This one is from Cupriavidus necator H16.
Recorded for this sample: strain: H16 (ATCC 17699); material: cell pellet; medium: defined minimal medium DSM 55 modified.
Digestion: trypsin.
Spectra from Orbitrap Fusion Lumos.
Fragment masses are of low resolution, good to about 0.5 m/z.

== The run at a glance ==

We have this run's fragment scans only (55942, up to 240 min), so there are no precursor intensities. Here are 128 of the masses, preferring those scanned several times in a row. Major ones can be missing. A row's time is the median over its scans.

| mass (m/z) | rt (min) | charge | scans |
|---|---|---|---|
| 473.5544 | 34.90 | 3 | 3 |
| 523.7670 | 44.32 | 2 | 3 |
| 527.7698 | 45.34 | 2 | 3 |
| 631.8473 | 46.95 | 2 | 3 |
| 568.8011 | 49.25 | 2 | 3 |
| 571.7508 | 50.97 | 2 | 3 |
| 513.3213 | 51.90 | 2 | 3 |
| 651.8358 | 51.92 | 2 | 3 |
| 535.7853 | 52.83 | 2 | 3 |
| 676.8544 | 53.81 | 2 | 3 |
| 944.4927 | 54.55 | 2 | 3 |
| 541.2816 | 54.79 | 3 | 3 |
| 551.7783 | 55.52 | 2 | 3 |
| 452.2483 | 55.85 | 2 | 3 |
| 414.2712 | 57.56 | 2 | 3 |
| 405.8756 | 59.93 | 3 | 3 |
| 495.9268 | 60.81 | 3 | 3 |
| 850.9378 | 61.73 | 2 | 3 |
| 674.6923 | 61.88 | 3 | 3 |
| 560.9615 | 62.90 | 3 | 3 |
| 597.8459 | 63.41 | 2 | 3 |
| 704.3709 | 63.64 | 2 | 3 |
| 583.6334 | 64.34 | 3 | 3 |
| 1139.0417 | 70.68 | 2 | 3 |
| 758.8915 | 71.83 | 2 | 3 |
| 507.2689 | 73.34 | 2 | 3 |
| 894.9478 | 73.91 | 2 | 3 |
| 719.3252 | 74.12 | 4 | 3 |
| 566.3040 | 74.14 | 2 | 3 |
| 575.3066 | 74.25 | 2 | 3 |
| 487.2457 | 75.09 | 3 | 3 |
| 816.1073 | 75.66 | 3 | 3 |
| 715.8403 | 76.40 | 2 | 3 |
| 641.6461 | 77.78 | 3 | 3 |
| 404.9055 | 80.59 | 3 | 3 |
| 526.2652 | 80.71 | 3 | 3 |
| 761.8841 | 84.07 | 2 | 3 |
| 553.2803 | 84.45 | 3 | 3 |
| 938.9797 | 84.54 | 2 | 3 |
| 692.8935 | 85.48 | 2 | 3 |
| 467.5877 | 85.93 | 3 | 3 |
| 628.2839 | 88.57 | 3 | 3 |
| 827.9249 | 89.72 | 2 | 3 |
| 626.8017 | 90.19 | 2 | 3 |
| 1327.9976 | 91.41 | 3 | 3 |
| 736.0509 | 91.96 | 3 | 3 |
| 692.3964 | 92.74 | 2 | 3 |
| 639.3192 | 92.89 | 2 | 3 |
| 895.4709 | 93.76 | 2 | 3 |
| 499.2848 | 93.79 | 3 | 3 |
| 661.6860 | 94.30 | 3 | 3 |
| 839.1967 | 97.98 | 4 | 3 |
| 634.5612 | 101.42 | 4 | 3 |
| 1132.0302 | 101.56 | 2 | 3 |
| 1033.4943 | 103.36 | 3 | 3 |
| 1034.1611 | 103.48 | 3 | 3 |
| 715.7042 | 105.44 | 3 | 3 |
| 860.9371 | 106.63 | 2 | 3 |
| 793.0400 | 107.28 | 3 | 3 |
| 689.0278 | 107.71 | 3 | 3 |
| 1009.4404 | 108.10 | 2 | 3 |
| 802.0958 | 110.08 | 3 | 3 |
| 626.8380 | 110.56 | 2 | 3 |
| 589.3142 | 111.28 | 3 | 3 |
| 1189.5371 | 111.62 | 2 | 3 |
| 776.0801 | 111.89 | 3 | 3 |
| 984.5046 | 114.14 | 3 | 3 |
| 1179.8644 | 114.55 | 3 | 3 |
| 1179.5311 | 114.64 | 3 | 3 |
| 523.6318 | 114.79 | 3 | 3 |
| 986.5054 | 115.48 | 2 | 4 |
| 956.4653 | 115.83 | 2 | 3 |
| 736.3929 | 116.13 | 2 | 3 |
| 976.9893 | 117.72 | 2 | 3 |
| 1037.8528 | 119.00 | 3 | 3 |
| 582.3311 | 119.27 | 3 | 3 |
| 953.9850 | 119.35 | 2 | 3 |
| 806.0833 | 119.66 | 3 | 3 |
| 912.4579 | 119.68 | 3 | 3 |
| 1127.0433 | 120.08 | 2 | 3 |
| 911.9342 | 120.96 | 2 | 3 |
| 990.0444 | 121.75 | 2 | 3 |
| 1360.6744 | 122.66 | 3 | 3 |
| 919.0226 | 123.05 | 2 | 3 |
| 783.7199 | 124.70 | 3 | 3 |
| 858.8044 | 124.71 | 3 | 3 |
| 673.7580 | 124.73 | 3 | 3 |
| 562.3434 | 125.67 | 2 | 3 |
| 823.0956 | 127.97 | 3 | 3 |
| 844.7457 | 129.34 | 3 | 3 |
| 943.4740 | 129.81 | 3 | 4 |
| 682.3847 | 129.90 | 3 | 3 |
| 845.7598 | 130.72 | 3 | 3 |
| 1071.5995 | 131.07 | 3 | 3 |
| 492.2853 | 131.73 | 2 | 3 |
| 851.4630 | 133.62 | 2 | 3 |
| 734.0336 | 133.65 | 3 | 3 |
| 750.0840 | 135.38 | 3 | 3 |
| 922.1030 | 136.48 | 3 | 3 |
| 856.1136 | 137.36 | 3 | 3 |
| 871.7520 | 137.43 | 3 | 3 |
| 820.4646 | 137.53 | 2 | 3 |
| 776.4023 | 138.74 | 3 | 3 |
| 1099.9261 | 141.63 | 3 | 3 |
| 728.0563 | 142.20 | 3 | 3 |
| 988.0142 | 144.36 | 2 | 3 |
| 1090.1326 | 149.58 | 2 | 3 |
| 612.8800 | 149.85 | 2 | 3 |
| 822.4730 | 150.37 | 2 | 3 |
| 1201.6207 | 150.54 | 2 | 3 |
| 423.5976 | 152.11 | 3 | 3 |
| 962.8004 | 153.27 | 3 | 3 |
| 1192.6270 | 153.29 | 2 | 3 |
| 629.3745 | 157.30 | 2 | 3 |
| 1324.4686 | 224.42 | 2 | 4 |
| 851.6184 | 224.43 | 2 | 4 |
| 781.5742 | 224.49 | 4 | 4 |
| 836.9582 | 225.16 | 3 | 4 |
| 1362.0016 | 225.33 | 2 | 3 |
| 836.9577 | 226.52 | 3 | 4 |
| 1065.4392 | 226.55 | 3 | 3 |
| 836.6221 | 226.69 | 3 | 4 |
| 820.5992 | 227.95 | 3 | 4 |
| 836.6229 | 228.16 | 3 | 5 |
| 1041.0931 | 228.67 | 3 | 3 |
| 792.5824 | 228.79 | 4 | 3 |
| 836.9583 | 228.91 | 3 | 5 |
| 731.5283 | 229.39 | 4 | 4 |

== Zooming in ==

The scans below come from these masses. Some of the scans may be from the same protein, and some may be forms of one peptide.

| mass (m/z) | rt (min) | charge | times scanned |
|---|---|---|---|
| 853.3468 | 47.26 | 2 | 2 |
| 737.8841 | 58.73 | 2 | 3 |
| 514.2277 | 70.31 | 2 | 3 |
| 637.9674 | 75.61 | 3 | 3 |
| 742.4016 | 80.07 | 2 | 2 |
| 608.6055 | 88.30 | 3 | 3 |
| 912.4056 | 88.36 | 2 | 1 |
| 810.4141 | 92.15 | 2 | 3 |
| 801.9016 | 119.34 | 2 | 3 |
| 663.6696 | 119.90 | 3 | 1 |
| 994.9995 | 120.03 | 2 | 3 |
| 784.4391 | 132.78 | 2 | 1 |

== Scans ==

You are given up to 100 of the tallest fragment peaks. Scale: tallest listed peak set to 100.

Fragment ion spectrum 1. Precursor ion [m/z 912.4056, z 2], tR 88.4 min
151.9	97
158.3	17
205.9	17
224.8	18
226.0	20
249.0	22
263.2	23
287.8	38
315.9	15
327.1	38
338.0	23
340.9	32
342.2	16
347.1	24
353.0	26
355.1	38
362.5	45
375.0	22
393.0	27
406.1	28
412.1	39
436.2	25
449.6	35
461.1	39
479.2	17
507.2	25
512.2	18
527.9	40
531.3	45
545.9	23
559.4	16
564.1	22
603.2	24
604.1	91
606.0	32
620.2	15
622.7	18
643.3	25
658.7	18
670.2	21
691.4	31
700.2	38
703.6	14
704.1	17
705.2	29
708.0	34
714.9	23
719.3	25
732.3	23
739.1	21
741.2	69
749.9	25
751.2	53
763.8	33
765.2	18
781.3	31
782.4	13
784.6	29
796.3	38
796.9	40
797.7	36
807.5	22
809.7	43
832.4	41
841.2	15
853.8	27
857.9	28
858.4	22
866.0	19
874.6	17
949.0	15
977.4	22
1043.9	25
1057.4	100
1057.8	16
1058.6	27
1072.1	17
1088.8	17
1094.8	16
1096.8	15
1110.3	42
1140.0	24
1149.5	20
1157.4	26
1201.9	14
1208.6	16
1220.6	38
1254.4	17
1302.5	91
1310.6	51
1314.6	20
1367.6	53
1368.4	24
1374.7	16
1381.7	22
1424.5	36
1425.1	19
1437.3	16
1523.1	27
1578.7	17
Fragment assignments: b2 263.2; y3-H2O 327.1; y5 531.3; b5 604.1; a6 739.1; y14^2 781.3; y10 1057.4; y11 1220.6; y12 1367.6; y12 iso1 1368.4; y13 1424.5
Best candidate: M(ox)DHGFYPSNLDGEGLR
Certainty: high, 90%
From: 6,7-dimethyl-8-ribityllumazine synthase (ribH, Q0K7T9)

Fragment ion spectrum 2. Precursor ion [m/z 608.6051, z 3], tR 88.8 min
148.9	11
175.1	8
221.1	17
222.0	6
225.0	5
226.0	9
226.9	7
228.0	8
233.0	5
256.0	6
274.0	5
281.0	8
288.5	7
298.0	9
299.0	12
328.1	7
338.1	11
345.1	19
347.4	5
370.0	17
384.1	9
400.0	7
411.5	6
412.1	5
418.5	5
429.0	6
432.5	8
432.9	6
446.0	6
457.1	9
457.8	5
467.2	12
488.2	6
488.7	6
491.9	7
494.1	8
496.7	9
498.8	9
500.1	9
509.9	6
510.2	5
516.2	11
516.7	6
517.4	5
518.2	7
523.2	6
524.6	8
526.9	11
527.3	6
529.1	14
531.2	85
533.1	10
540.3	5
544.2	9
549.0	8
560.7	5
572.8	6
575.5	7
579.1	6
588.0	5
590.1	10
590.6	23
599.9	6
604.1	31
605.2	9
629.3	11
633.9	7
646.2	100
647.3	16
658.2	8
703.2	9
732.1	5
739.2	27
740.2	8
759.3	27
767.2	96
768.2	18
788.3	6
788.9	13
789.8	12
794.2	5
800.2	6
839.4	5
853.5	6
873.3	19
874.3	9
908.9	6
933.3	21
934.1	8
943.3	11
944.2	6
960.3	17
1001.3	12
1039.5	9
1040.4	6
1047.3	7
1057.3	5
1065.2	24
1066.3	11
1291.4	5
The same neutral mass as scan 1, at another charge and at about the same time. Shared peaks include scan 1's b5, y5 and y10.
Fragment assignments: y1 175.1; y3-NH3 328.1; y3 345.1; b6^2 384.1; b3 400.0; y4-NH3 or b4 457.1; b8-H2O^2 467.2; y10^2 529.1; y5 531.2; b9^2 533.1; b10^2 590.1; b5 604.1; b5 iso1 605.2; y6-NH3 629.3; y6 646.2; y7 759.3; b6 767.2; b6 iso1 768.2; y8 873.3; y8 iso1 874.3; b8-H2O 933.3; b8-H2O iso1 934.1; y9-NH3 943.3; y9-NH3 iso1 944.2; y9 960.3; b9-H2O 1047.3; y10 1057.3; b9 1065.2; b9 iso1 1066.3
Best candidate: M(ox)DHGFYPSNLDGEGLR
Certainty: very high, 98%
From: 6,7-dimethyl-8-ribityllumazine synthase (ribH, Q0K7T9)

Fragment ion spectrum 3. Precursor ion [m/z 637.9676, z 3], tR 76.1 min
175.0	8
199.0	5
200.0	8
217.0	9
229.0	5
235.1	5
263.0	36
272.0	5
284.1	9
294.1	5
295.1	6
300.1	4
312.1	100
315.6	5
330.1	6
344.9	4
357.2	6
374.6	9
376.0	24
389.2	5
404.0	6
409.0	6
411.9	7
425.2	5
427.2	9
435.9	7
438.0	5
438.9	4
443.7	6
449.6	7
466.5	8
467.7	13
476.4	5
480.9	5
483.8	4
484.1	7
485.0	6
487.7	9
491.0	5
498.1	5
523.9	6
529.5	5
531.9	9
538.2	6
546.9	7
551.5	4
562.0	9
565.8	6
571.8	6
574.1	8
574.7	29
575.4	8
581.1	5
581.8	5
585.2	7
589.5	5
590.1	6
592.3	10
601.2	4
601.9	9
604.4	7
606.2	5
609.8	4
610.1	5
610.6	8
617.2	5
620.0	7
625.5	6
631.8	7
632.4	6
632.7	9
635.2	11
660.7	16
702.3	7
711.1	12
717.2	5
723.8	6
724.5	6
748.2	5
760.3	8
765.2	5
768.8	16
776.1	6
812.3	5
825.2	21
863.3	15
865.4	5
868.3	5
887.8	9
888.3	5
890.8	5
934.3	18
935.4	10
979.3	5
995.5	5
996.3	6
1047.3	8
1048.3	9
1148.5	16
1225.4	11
Fragment assignments: y1 175.0; a2 235.1; b2 263.0; y2-H2O 294.1; y2 312.1; y6^2 374.6; b3 376.0; y3 427.2; y8^2 467.7; b4 491.0; y4 498.1; y10^2 574.7; b5 592.3; y5-H2O 617.2; y5 635.2; y12^2 660.7; y13^2 711.1; y14^2 768.8; y15^2 825.2; y7 863.3; b8 865.4; y8 934.3; y8 iso1 935.4; y9 1047.3; y10 1148.5
Best candidate: M(ox)DLDTTATIADLHADHR
Certainty: very high, 99%
From: Pyoverdine biosynthesis regulatory protein (H16_B1688, Q0K0K1)

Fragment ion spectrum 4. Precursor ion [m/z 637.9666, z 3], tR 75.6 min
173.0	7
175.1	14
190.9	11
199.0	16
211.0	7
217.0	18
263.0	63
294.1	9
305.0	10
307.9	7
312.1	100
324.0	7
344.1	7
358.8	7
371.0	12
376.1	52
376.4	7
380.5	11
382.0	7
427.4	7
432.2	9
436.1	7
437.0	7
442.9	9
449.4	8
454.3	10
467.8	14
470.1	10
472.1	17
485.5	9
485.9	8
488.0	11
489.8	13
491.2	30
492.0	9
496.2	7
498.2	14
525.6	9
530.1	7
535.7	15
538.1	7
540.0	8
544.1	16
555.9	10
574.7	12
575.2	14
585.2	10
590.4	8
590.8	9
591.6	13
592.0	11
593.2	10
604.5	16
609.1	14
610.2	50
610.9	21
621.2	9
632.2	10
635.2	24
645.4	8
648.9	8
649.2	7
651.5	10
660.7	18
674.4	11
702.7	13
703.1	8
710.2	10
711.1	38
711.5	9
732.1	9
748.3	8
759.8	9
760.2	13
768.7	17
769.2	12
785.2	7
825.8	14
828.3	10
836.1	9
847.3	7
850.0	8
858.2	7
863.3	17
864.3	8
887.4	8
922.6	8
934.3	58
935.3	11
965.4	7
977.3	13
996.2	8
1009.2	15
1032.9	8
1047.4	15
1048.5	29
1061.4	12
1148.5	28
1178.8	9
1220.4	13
The same precursor as scan 3. Shared peaks include that scan's y8, y8^2, y9, y10, y10^2, y12^2, y13^2 and y14^2.
Fragment assignments: y1 175.1; b2 263.0; y2-H2O 294.1; y2 312.1; b3 376.1; y7^2 432.2; y8^2 467.8; b9^2 489.8; y4 498.2; b10^2 525.6; y10^2 574.7; y11^2 610.2; precursor-H2O^3 632.2; y5 635.2; y12^2 660.7; y13^2 711.1; y6 748.3; y14^2 768.7; y15^2 825.8; b8-H2O 847.3; y7 863.3; y7 iso1 864.3; y8 934.3; y8 iso1 935.3; y9 1047.4; y10 1148.5
Best candidate: M(ox)DLDTTATIADLHADHR
Certainty: very high, 99%
From: Pyoverdine biosynthesis regulatory protein (H16_B1688, Q0K0K1)

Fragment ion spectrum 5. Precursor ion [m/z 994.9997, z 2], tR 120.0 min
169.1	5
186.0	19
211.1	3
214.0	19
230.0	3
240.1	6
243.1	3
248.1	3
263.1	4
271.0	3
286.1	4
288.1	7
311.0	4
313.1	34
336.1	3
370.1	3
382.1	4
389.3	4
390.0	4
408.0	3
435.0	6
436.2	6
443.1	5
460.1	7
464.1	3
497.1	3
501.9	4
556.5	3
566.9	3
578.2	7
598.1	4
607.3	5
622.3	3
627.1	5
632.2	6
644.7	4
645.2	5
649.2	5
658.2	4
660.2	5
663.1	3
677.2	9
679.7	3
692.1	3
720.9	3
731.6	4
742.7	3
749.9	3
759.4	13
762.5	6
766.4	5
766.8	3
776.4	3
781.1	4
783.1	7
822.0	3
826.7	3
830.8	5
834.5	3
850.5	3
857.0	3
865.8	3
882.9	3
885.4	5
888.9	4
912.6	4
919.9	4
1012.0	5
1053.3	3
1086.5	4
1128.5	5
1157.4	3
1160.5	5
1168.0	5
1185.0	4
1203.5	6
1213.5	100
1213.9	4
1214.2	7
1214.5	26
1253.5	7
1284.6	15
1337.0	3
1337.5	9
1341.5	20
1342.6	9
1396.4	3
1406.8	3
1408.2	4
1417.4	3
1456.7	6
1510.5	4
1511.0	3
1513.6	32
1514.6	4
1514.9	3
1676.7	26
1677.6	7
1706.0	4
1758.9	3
Fragment assignments: a2 186.0; b2 214.0; y2 288.1; b3 313.1; y3 389.3; y4 460.1; a7 677.2; y7 759.4; b8 776.4; y11 1213.5; y12 1284.6; y13 1341.5; y13 iso1 1342.6; y14 1456.7; y15 1513.6; y15 iso1 1514.6; y16 1676.7; y16 iso1 1677.6; y17-NH3 1758.9
Best candidate: NVVYGDGAPLEDDALATIR
Certainty: very high, 99%
From: Pyoverdine biosynthesis regulatory protein (H16_B1688, Q0K0K1)

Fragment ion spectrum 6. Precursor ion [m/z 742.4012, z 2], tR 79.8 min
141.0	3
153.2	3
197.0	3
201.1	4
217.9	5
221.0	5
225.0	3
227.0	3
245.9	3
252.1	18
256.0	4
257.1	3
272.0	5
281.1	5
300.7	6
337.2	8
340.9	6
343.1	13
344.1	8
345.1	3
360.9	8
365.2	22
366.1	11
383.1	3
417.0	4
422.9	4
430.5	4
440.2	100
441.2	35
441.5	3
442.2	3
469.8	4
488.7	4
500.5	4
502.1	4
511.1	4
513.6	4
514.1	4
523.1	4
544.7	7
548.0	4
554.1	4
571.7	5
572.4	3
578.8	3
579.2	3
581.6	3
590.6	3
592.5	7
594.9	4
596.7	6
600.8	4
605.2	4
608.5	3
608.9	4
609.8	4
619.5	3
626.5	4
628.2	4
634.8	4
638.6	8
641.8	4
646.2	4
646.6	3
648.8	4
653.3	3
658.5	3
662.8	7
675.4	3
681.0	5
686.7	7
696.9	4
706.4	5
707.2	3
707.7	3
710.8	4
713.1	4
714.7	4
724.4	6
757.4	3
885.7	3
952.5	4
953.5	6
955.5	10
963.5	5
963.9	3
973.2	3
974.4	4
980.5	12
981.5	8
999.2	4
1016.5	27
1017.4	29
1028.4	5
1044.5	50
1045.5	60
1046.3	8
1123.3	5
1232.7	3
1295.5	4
Fragment assignments: b2 256.0; y4 343.1; y5 440.2; y5 iso1 441.2; b7 757.4; b9-H2O 955.5; y11 1016.5; b10 1044.5; b13 1295.5
Best candidate: RVIVAM(ox)AESAPPGLG
Certainty: very high, 99%
From: Pyoverdine biosynthesis regulatory protein (H16_B1688, Q0K0K1)

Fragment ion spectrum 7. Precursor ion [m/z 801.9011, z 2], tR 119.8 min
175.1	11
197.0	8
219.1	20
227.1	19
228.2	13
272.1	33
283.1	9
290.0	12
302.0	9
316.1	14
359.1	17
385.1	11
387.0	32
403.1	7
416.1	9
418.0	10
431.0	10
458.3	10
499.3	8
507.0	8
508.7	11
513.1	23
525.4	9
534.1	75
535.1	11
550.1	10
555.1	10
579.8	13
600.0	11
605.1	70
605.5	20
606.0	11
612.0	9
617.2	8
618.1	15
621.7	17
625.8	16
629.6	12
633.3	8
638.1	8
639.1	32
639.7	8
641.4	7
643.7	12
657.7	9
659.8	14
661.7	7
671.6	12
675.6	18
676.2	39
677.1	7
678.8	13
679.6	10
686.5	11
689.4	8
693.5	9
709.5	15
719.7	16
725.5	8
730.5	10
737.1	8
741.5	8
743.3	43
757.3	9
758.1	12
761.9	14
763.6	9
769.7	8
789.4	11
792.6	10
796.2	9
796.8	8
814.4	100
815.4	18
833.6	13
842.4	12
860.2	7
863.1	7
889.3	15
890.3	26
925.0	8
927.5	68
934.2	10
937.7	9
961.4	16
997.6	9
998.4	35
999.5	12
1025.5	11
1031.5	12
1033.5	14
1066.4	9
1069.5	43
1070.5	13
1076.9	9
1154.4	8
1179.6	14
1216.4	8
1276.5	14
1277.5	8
Fragment assignments: y1 175.1; y2 272.1; b3 316.1; a4 359.1; y3 385.1; b4 387.0; y4 513.1; b5 534.1; b5 iso1 535.1; b6 605.1; b7 676.2; b7 iso1 677.1; y6 743.3; b8 789.4; y7 814.4; y7 iso1 815.4; b9 860.2; y8 927.5; b10 961.4; y9 998.4; y9 iso1 999.5; y10 1069.5; y10 iso1 1070.5; y11 1216.4
Best candidate: (pyro)-QFGAM(ox)AAIATEQLPR
Certainty: very high, 99%
From: Pyoverdine biosynthesis regulatory protein (H16_B1688, Q0K0K1)

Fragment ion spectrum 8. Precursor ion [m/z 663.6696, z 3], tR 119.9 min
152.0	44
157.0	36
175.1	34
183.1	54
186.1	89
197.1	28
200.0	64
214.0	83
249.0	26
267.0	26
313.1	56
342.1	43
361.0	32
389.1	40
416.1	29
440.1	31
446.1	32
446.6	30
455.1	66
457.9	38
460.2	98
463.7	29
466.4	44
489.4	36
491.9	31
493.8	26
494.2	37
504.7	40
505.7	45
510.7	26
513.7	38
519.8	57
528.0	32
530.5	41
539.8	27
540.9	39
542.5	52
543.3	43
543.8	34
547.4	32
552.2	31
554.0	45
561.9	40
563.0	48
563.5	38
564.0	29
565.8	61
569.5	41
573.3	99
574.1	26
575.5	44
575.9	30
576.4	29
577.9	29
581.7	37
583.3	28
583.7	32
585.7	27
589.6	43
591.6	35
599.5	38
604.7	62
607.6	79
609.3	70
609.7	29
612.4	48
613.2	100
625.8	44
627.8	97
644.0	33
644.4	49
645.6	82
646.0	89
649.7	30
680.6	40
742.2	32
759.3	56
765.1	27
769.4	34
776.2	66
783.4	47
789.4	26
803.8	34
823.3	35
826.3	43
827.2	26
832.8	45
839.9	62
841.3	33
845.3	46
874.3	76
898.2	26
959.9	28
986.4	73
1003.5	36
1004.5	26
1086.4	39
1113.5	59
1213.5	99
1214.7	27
Same neutral mass as scan 5, at another charge and at about the same time. Shared peaks include that scan's b2, b3, b8, y3, y4, y7 and y11.
Fragment assignments: y1 175.1; a2 186.1; b2-NH3 197.1; b2 214.0; b5^2 267.0; b3 313.1; y3 389.1; y4 460.2; b10^2 493.8; y5 573.3; y5 iso1 574.1; y11^2 607.6; y6 644.4; y7 759.3; b15^2 765.1; b8 776.2; y8 874.3; b10 986.4; y9 1003.5; y9 iso1 1004.5; y11 1213.5; y11 iso1 1214.7
Best candidate: NVVYGDGAPLEDDALATIR
Certainty: very high, 99%
From: Pyoverdine biosynthesis regulatory protein (H16_B1688, Q0K0K1)

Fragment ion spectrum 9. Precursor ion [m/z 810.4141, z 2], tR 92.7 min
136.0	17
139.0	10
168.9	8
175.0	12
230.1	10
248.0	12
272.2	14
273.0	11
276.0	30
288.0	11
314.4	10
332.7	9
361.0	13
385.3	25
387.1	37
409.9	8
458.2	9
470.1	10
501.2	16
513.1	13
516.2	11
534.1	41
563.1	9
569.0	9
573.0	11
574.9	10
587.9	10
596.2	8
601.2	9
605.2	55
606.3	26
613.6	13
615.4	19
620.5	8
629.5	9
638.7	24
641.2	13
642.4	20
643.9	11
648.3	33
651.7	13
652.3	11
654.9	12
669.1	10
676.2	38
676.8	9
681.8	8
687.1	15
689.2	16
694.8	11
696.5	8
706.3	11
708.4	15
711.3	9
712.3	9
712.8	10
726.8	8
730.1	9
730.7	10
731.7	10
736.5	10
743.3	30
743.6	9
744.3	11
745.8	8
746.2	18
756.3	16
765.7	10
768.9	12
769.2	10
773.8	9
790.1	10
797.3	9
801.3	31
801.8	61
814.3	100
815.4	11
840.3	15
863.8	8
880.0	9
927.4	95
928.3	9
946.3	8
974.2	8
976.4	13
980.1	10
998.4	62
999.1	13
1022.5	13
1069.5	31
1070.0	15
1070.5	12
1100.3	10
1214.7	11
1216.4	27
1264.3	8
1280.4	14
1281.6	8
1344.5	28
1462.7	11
Relative to scan 7, the neutral mass is about 17.03 Da heavier. Recurring here: scan 7's y3, y4, y6, y7, y8, y9, y10 and y11.
Fragment assignments: y1 175.0; a2 248.0; y2 272.2; b2 276.0; y3 385.3; b4-NH3 387.1; y4 513.1; b5-NH3 534.1; b6-NH3 605.2; b6-NH3 iso1 606.3; y6 743.3; y14^2 746.2; y7-NH3 797.3; precursor-H2O^2 801.8; y7 814.3; y7 iso1 815.4; y8 927.4; y8 iso1 928.3; y9 998.4; y10 1069.5; y11 1216.4; y13 1344.5
Best candidate: QFGAM(ox)AAIATEQLPR
Certainty: very high, 99%
From: Pyoverdine biosynthesis regulatory protein (H16_B1688, Q0K0K1)

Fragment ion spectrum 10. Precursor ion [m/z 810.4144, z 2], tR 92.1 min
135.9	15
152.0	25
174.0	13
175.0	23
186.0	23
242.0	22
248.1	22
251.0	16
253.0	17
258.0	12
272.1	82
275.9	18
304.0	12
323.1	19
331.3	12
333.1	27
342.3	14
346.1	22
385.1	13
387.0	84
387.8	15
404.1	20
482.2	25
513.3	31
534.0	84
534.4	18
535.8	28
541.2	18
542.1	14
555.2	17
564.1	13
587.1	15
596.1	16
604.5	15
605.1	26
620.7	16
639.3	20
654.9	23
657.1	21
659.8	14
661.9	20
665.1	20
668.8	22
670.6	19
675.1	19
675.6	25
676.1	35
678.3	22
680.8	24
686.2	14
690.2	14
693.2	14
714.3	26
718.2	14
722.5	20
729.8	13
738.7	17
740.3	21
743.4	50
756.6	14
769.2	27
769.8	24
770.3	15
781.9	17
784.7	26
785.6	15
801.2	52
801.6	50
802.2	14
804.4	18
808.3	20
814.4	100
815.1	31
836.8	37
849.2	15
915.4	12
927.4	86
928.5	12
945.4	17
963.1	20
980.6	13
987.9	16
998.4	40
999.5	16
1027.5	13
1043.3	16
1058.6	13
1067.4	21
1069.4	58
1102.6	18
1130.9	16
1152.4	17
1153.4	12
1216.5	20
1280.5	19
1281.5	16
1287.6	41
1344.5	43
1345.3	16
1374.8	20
Same precursor as scan 9. The peaks in common include scan 9's y4, y6, y7, y8, y9, y10, y11 and y13.
Fragment assignments: y1 175.0; a2 248.1; b2-H2O 258.0; y2 272.1; b2 275.9; b3 333.1; y3 385.1; b4-NH3 387.0; b4 404.1; y4 513.3; b5-NH3 534.0; b6-NH3 605.1; b7 693.2; y6 743.4; precursor-H2O^2 801.2; y7 814.4; y8 927.4; y8 iso1 928.5; y9 998.4; y9 iso1 999.5; y10 1069.4; y11 1216.5; y12 1287.6; y13 1344.5; y13 iso1 1345.3
Best candidate: QFGAM(ox)AAIATEQLPR
Certainty: very high, 99%
From: Pyoverdine biosynthesis regulatory protein (H16_B1688, Q0K0K1)

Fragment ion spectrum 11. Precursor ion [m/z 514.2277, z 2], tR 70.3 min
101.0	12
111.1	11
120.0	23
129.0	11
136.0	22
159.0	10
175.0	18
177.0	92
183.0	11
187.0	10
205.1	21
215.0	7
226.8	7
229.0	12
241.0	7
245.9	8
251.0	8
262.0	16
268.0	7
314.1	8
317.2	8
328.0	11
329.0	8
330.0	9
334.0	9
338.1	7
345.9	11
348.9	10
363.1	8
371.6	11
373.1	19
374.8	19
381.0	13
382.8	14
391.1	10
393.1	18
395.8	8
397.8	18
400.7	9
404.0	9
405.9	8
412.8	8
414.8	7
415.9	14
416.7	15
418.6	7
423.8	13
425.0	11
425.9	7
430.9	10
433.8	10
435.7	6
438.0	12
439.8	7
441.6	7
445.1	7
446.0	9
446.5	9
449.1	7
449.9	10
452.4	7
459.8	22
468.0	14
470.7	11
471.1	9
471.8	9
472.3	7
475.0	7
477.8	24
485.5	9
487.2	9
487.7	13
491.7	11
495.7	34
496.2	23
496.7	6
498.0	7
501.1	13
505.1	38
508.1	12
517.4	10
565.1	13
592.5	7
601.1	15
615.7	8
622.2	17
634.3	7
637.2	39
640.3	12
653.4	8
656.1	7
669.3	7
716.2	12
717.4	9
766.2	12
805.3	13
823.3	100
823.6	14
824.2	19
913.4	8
Fragment assignments: imm F 120.0; y1 175.0; a2 177.0; b2-H2O 187.0; b2 205.1; b3 262.0; a4 363.1; b4-H2O 373.1; b4 391.1; y3 393.1; precursor-H2O^2 505.1; y4 508.1; y5 637.2; y6 766.2; y7-H2O 805.3; y7 823.3
Best candidate: GFGEEDFAR
Certainty: very high, 99%
From: Predicted sugar phosphate isomerase involved in capsule formation (gutQ, Q0KEN0)

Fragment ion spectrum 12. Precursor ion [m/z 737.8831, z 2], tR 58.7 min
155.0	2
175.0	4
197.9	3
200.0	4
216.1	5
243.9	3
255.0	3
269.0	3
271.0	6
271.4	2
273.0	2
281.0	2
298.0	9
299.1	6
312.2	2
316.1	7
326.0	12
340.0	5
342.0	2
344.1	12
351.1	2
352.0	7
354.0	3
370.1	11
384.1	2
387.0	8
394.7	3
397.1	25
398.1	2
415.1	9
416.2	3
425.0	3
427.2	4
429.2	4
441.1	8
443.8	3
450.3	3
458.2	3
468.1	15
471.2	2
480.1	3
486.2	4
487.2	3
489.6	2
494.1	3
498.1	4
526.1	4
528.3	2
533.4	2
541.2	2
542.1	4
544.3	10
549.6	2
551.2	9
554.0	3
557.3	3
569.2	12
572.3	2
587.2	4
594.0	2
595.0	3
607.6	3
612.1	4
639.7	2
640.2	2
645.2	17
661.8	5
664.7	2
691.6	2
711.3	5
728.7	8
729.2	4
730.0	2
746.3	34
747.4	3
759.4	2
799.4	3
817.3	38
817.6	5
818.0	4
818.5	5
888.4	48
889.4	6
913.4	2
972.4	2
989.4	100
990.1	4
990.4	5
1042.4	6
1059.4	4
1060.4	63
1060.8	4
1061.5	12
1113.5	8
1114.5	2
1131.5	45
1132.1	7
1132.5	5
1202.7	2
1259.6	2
Fragment assignments: y1 175.0; b3-H2O 197.9; b3 216.1; b4-H2O 255.0; y2-NH3 271.0; b4 273.0; a5 316.1; b5-H2O 326.0; b5 344.1; a6 387.0; b6-H2O 397.1; b6-H2O iso1 398.1; b6 415.1; a7 458.2; b7-H2O 468.1; b7 486.2; y6 544.3; b8-H2O 569.2; b8 587.2; b9-H2O 640.2; y7 645.2; b10-H2O 711.3; precursor-H2O^2 728.7; y8 746.3; y8 iso1 747.4; y9-H2O 799.4; y9 817.3; y10 888.4; y10 iso1 889.4; y11-NH3 972.4; y11 989.4; b14 1059.4; y12 1060.4; y13-H2O 1113.5; y13 1131.5; y15 1259.6
Best candidate: AGSGAAATAATTGAGALR
Certainty: very high, 99%
From: Pyoverdine biosynthesis regulatory protein (H16_B1688, Q0K0K1)

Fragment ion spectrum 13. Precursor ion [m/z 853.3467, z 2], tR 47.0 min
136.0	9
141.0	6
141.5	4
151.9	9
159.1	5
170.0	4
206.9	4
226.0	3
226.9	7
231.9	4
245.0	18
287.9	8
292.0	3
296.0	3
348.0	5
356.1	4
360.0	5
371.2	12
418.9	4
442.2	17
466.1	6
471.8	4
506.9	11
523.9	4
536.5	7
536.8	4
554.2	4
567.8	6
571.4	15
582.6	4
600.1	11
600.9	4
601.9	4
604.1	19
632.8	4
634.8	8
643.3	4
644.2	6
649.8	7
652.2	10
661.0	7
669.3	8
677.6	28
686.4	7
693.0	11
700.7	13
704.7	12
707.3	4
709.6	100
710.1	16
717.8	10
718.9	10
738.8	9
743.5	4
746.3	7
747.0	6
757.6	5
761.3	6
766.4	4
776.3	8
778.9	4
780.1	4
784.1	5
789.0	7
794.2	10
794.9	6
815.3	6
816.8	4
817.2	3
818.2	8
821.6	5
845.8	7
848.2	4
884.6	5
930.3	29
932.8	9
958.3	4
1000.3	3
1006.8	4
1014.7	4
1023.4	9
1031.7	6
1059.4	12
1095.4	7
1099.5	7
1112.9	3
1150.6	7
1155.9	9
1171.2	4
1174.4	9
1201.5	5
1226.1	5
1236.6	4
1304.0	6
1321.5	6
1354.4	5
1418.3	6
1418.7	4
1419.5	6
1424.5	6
Fragment assignments: b2-H2O 141.0; b2 159.1; y3 371.2; y4 442.2; y5-NH3 554.2; y5 571.4; y6-NH3 669.3; y6 686.4; y12-H2O^2 700.7; y12^2 709.6; b7 776.3; y7 815.3; y8 930.3; y9 1059.4; y10 1174.4; y11 1321.5; y12 1418.7
Best candidate: ASEPM(ox)DEDEDEAPVR
Certainty: very high, 99%
From: Ribosomal silencing factor RsfS (rsfS, Q0KD63)

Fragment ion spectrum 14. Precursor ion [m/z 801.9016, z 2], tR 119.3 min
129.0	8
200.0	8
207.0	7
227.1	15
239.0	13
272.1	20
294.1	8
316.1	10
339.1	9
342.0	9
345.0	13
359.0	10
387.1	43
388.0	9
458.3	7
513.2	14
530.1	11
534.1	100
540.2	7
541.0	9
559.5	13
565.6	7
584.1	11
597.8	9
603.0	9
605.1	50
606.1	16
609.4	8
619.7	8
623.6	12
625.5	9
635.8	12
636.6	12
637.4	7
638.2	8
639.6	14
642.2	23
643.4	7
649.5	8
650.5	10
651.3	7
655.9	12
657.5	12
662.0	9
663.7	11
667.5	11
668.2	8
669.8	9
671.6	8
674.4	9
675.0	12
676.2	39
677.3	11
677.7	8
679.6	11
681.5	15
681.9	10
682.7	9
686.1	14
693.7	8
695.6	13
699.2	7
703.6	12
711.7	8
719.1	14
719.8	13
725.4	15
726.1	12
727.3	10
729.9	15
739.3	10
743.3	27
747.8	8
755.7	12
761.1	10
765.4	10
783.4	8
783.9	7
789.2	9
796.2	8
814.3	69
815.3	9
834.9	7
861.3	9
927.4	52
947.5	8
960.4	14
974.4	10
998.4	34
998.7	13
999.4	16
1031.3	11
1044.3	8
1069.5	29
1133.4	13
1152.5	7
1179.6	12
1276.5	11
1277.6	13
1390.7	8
The same precursor as scan 7. The peaks in common include scan 7's b7, y2, y4, y6, y7, y8, y9 and y10.
Fragment assignments: y2 272.1; b3 316.1; a4 359.0; b4 387.1; b4 iso1 388.0; y4 513.2; b5 534.1; b6 605.1; b6 iso1 606.1; y5 642.2; b7 676.2; b7 iso1 677.3; y6 743.3; y7 814.3; y7 iso1 815.3; y8 927.4; y9 998.4; y10 1069.5
Best candidate: (pyro)-QFGAM(ox)AAIATEQLPR
Certainty: very high, 99%
From: Pyoverdine biosynthesis regulatory protein (H16_B1688, Q0K0K1)

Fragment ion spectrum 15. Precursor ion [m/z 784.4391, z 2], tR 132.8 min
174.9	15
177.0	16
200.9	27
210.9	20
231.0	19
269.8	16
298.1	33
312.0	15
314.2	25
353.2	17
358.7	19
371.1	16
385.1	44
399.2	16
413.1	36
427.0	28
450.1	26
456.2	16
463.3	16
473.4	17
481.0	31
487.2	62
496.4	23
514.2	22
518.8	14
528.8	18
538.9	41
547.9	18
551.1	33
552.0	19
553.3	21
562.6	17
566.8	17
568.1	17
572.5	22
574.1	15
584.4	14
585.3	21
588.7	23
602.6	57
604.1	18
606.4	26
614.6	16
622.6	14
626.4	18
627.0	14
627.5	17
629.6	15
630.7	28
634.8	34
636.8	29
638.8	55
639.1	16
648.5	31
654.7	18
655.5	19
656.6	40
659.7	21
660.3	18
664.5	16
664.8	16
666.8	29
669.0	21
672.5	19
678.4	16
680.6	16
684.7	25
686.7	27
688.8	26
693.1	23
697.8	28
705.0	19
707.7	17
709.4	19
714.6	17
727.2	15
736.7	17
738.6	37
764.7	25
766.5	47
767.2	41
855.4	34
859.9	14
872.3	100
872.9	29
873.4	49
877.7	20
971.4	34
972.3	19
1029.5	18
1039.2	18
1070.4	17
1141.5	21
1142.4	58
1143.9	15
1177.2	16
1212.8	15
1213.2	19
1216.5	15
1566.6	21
Fragment assignments: y1 174.9; b2 200.9; b3 314.2; y3 385.1; a4 399.2; b4 427.0; y4 514.2; y8 872.3; y9 971.4; y9 iso1 972.3; y10 1070.4; y11 1141.5
Best candidate: EALLAVVGSVDELPR
Certainty: very high, 99%
From: Pyoverdine biosynthesis regulatory protein (H16_B1688, Q0K0K1)

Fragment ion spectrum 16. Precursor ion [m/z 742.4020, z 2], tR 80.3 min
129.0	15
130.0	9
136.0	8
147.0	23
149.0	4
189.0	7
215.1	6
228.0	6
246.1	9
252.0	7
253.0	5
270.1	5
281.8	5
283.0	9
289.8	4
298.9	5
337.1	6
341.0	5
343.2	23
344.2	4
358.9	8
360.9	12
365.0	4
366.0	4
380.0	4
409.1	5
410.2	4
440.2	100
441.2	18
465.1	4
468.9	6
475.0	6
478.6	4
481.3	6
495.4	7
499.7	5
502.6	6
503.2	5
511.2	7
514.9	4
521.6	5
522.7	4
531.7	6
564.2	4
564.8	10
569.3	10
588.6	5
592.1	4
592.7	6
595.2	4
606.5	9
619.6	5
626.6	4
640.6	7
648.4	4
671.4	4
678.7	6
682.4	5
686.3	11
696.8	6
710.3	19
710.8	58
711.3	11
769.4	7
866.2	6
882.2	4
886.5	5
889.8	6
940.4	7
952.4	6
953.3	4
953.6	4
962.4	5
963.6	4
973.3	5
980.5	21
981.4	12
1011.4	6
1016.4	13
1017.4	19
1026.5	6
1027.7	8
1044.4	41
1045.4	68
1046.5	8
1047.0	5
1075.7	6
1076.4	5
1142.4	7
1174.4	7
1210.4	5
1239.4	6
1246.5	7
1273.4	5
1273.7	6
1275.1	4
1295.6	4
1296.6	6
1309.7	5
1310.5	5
The same precursor as scan 6. Shared peaks include that scan's b10, b13, y4, y5 and y11.
Fragment assignments: a1 129.0; y2 189.0; y3 246.1; y4 343.2; y5 440.2; y5 iso1 441.2; y6 511.2; b6 686.3; b8 886.5; y11 1016.4; b10-H2O 1026.5; b10 1044.4; b13 1295.6; y14-H2O 1309.7; y14-H2O iso1 1310.5
Best candidate: RVIVAM(ox)AESAPPGLG
Certainty: very high, 98%
From: Pyoverdine biosynthesis regulatory protein (H16_B1688, Q0K0K1)

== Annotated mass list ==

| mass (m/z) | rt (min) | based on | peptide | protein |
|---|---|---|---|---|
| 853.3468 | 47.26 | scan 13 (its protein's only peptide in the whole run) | ASEPM(ox)DEDEDEAPVR | rsfS (rests on one peptide) |
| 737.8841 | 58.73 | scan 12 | AGSGAAATAATTGAGALR | Pyoverdine biosynthesis regulatory protein (Q0K0K1) |
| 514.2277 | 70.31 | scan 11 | GFGEEDFAR | gutQ |
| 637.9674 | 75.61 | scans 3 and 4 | M(ox)DLDTTATIADLHADHR | Pyoverdine biosynthesis regulatory protein (Q0K0K1) |
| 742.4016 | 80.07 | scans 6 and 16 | RVIVAM(ox)AESAPPGLG | Pyoverdine biosynthesis regulatory protein (Q0K0K1) |
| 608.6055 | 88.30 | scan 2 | M(ox)DHGFYPSNLDGEGLR | ribH |
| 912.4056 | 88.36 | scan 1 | M(ox)DHGFYPSNLDGEGLR | ribH |
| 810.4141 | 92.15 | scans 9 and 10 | QFGAM(ox)AAIATEQLPR | Pyoverdine biosynthesis regulatory protein (Q0K0K1) |
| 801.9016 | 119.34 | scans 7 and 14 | (pyro)-QFGAM(ox)AAIATEQLPR | Pyoverdine biosynthesis regulatory protein (Q0K0K1) |
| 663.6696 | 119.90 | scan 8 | NVVYGDGAPLEDDALATIR | Pyoverdine biosynthesis regulatory protein (Q0K0K1) |
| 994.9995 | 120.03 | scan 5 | NVVYGDGAPLEDDALATIR | Pyoverdine biosynthesis regulatory protein (Q0K0K1) |
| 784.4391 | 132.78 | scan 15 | EALLAVVGSVDELPR | Pyoverdine biosynthesis regulatory protein (Q0K0K1) |

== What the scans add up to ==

- Scans 3, 4, 5, 6, 7, 8, 9, 10, 12, 14, 15 and 16: 6 peptides of Pyoverdine biosynthesis regulatory protein (H16_B1688, Q0K0K1). These scans cover residues 1-35, 60-74, 269-302 and 339-353 of its 353 residues.